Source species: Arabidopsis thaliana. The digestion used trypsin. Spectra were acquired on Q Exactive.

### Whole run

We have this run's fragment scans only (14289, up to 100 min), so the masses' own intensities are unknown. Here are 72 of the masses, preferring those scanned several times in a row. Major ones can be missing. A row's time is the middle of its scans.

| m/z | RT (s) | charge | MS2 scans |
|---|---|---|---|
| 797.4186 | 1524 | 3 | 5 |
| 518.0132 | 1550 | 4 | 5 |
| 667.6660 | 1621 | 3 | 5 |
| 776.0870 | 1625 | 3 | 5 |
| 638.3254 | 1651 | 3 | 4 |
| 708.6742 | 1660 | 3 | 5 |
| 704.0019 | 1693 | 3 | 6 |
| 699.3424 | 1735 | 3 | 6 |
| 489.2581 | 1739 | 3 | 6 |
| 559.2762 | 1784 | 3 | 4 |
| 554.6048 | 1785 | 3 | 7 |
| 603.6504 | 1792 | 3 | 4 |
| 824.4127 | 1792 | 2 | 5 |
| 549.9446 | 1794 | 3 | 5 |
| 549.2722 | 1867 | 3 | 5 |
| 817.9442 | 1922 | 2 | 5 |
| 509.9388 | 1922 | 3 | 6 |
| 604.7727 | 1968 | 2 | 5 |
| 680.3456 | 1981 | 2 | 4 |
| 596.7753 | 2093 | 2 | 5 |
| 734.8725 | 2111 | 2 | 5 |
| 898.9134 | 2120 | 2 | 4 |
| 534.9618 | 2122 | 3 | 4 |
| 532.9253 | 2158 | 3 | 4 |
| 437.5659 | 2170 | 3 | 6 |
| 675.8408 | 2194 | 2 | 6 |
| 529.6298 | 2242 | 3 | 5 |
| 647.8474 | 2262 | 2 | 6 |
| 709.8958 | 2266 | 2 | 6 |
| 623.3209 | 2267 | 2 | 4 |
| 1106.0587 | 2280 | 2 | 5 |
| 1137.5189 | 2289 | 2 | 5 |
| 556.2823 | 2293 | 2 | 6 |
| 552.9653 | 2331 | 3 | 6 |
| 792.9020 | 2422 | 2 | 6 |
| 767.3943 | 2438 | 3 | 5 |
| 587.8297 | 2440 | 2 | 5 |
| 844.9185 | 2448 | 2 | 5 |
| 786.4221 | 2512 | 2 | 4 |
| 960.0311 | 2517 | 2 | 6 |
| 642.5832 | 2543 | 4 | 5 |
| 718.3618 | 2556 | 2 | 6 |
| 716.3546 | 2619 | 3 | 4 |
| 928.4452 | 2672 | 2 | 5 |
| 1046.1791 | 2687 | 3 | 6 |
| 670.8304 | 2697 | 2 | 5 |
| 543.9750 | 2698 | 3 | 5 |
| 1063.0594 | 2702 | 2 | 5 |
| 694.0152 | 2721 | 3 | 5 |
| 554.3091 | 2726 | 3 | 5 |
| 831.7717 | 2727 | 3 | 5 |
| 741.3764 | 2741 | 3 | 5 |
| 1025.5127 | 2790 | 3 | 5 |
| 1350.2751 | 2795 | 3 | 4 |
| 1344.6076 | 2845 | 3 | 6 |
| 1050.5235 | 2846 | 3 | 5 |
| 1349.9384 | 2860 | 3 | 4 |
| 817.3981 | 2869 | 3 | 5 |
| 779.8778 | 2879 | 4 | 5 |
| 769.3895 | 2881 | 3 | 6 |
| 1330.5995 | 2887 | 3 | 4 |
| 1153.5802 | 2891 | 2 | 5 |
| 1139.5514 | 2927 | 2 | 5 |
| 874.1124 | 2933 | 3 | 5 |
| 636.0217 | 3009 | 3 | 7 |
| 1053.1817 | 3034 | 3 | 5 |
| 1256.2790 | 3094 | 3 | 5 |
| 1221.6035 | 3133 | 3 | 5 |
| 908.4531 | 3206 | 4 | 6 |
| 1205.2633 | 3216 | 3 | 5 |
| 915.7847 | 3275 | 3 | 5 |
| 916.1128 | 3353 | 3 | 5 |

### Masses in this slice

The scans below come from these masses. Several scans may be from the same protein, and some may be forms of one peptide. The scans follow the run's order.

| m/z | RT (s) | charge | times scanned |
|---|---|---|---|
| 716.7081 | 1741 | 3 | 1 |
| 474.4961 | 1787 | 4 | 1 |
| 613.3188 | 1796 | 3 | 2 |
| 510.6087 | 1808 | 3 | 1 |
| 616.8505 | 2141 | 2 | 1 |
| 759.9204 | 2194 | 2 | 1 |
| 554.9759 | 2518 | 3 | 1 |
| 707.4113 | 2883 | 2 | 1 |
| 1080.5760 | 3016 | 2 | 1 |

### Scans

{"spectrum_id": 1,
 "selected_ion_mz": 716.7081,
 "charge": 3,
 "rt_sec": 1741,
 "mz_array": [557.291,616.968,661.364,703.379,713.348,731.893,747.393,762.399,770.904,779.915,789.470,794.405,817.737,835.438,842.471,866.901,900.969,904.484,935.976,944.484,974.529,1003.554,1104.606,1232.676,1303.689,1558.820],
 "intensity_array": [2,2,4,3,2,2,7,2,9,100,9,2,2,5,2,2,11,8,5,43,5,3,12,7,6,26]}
First choice: FLSGGQPGTAQTVDKNTSLAR
Confidence in the match: 0.99
Protein: Peroxisomal membrane protein 11E (PEX11E, Q84JW1)
What each peak is: {"y6": 661.364, "y15-18^2": 770.904, "y15^2": 779.915, "y7": 789.470, "y16-17^2": 835.438, "y18^2": 900.969, "y8": 904.484, "y19-17^2": 935.976, "y19^2": 944.484, "y9": 1003.554, "y10": 1104.606, "y11": 1232.676, "y12": 1303.689, "y15": 1558.820}

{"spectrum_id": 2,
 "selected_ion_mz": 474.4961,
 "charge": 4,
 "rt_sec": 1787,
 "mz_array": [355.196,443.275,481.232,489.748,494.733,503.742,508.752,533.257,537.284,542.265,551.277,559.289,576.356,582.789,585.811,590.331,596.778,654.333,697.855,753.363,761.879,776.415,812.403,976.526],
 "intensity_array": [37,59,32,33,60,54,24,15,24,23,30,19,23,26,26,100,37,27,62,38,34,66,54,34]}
First choice: LGTTQSHH(cam)SLWFAQPK
Confidence in the match: 0.60
Close rivals: LGTTQSH(cam)HSLWFAQPK (confidence 0.10)
Protein: Small ribosomal subunit protein uS3c (rps3, P56798), if the peptide is right
What each peak is for the leading candidate: {"b4-18": 355.196, "b9-18^2": 494.733, "b9^2": 503.742, "b14^3": 551.277, "y9^2": 585.811, "y5": 590.331, "y10^2": 654.333, "y11^2": 697.855, "b13-18^2": 753.363, "y12^2": 761.879, "y6": 776.415, "y13^2": 812.403, "y8": 976.526}

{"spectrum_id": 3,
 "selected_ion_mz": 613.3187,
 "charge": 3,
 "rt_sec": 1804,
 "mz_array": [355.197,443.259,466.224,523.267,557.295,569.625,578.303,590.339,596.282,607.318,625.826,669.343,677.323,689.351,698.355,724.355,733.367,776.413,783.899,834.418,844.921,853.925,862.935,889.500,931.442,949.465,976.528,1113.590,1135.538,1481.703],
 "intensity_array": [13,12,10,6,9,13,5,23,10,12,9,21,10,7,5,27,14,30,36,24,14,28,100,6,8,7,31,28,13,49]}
First choice: LGTTQSHHSLWFAQPK
Confidence in the match: 0.99
Protein: Small ribosomal subunit protein uS3c (rps3, P56798)
What each peak is: {"b4-18": 355.197, "y4": 443.259, "b9-18^2": 466.224, "y9^2": 557.295, "y5": 590.339, "precursor-18^3": 607.318, "y10^2": 625.826, "y11^2": 669.343, "b12-18^2": 689.351, "b12^2": 698.355, "y12-18^2": 724.355, "y12^2": 733.367, "y6": 776.413, "y13^2": 783.899, "y14^2": 834.418, "y15-18^2": 853.925, "y15^2": 862.935, "y7": 889.500, "b9-18": 931.442, "b9": 949.465, "y8": 976.528, "y9": 1113.590}

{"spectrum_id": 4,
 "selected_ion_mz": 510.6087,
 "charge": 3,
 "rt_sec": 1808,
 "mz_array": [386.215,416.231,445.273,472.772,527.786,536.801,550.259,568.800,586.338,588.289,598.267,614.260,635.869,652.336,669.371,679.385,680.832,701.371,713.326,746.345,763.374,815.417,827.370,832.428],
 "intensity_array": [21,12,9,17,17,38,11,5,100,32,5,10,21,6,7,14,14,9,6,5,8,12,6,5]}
First choice: DGSVVQLTAVDNRR
Confidence in the match: 0.90
Protein: ATP-dependent zinc metalloprotease FTSH 1, chloroplastic (FTSH1, Q39102)
What each peak is: {"y7^2": 416.231, "y3": 445.273, "y8^2": 472.772, "y9^2": 536.801, "y10^2": 586.338, "y11^2": 635.869, "y12^2": 679.385}

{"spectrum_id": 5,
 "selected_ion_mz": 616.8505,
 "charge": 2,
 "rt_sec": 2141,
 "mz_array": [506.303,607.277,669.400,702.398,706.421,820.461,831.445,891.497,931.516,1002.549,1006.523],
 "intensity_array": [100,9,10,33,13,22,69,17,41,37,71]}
First choice: LLDANSIPVYK
Confidence in the match: 0.99
Protein: Phosphoglycerate mutase family protein (At5g62840, A0A178UQ29)
What each peak is: {"y4": 506.303, "y6": 706.421, "y7": 820.461, "y8": 891.497, "y9": 1006.523}

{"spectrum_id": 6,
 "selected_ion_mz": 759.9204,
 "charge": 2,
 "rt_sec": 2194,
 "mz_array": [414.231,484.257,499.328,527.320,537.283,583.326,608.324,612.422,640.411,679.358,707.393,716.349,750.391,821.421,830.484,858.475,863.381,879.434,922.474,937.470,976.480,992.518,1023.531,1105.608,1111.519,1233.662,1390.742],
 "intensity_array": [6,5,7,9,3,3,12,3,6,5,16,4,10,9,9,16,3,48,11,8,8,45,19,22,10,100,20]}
First choice: KGDLLLGDVAFQSR
Confidence in the match: 0.99
Protein: Mitochondrial outer membrane protein porin 1 (VDAC1, Q9SRH5)
What each peak is: {"b4": 414.231, "a5": 499.328, "b5": 527.320, "y4": 537.283, "y5": 608.324, "b6": 640.411, "y6": 707.393, "y8": 879.434, "y9": 992.518, "y10": 1105.608, "y13": 1390.742}

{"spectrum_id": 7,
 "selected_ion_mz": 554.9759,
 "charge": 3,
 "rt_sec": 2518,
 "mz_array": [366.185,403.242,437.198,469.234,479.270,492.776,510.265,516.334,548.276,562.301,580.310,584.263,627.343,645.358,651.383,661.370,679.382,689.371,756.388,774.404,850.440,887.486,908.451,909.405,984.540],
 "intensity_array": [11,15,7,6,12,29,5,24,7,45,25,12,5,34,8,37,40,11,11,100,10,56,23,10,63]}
First choice: HVELTVPLEELIDR
Confidence in the match: 0.90
Protein: Bifunctional monothiol glutaredoxin-S16, chloroplastic (GRXS16, Q8H7F6)
What each peak is: {"b3": 366.185, "int. PLEE": 469.234, "b4": 479.270, "y8^2": 492.776, "b5-18": 562.301, "b5": 580.310, "y5-18": 627.343, "y5": 645.358, "a6": 651.383, "b6-18": 661.370, "b6": 679.382, "y6-18": 756.388, "y6": 774.404, "y7": 887.486, "y8": 984.540}

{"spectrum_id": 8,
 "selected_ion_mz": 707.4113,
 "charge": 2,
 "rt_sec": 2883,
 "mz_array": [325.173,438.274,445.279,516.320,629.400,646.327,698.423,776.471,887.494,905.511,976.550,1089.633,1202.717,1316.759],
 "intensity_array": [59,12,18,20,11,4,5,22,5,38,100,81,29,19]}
First choice: PNILAEFIAGQLK
Confidence in the match: 0.99
Protein: Small ribosomal subunit protein uS3c (rps3, P56798)
What each peak is: {"b4": 438.274, "y4": 445.279, "y5": 516.320, "y6": 629.400, "y7": 776.471, "y8-18": 887.494, "y8": 905.511, "y9": 976.550, "y10": 1089.633, "y11": 1202.717, "y12": 1316.759}

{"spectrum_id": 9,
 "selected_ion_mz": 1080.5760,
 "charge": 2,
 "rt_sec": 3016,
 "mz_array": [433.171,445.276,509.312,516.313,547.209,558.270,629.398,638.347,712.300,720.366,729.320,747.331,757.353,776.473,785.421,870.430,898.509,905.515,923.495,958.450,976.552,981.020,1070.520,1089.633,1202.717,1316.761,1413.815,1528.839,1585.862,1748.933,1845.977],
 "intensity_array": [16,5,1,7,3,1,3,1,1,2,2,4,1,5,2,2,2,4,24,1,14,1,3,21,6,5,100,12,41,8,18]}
Against scan 8, this peptide measures about 746.33 Da heavier. Recurring here: scan 8's y5, y6, y7, y8, y9, y10, y11 and y12.
First choice: ISNPYGDPNILAEFIAGQLK
Confidence in the match: 0.99
Protein: Small ribosomal subunit protein uS3c (rps3, P56798)
What each peak is: {"int. PYGD": 433.171, "y4": 445.276, "int. PNILA": 509.312, "y5": 516.313, "y6": 629.398, "b7-18": 729.320, "b7": 747.331, "y7": 776.473, "y8": 905.515, "y17^2": 923.495, "y9": 976.552, "y10": 1089.633, "y11": 1202.717, "y12": 1316.761, "y13": 1413.815, "y14": 1528.839, "y15": 1585.862, "y16": 1748.933, "y17": 1845.977}

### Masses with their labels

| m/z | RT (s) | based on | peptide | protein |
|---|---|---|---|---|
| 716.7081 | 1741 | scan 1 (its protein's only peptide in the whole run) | FLSGGQPGTAQTVDKNTSLAR | PEX11E (rests on one peptide) |
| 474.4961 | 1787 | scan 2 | LGTTQSHH(cam)SLWFAQPK (uncertain) | rps3, if the peptide is right |
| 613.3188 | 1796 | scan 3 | LGTTQSHHSLWFAQPK | rps3 |
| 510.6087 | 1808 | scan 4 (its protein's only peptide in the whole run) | DGSVVQLTAVDNRR | FTSH1 (rests on one peptide) |
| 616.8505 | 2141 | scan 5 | LLDANSIPVYK | Phosphoglycerate mutase family protein (A0A178UQ29) |
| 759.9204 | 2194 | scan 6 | KGDLLLGDVAFQSR | VDAC1 |
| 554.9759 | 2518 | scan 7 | HVELTVPLEELIDR | GRXS16 |
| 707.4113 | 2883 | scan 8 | PNILAEFIAGQLK | rps3 |
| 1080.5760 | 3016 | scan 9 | ISNPYGDPNILAEFIAGQLK | rps3 |

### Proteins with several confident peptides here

- Scans 3, 8 and 9: 3 peptides of Small ribosomal subunit protein uS3c (rps3, P56798). These scans cover residues 12-27 and 117-136 of its 218 residues. Scan 2 may belong here too.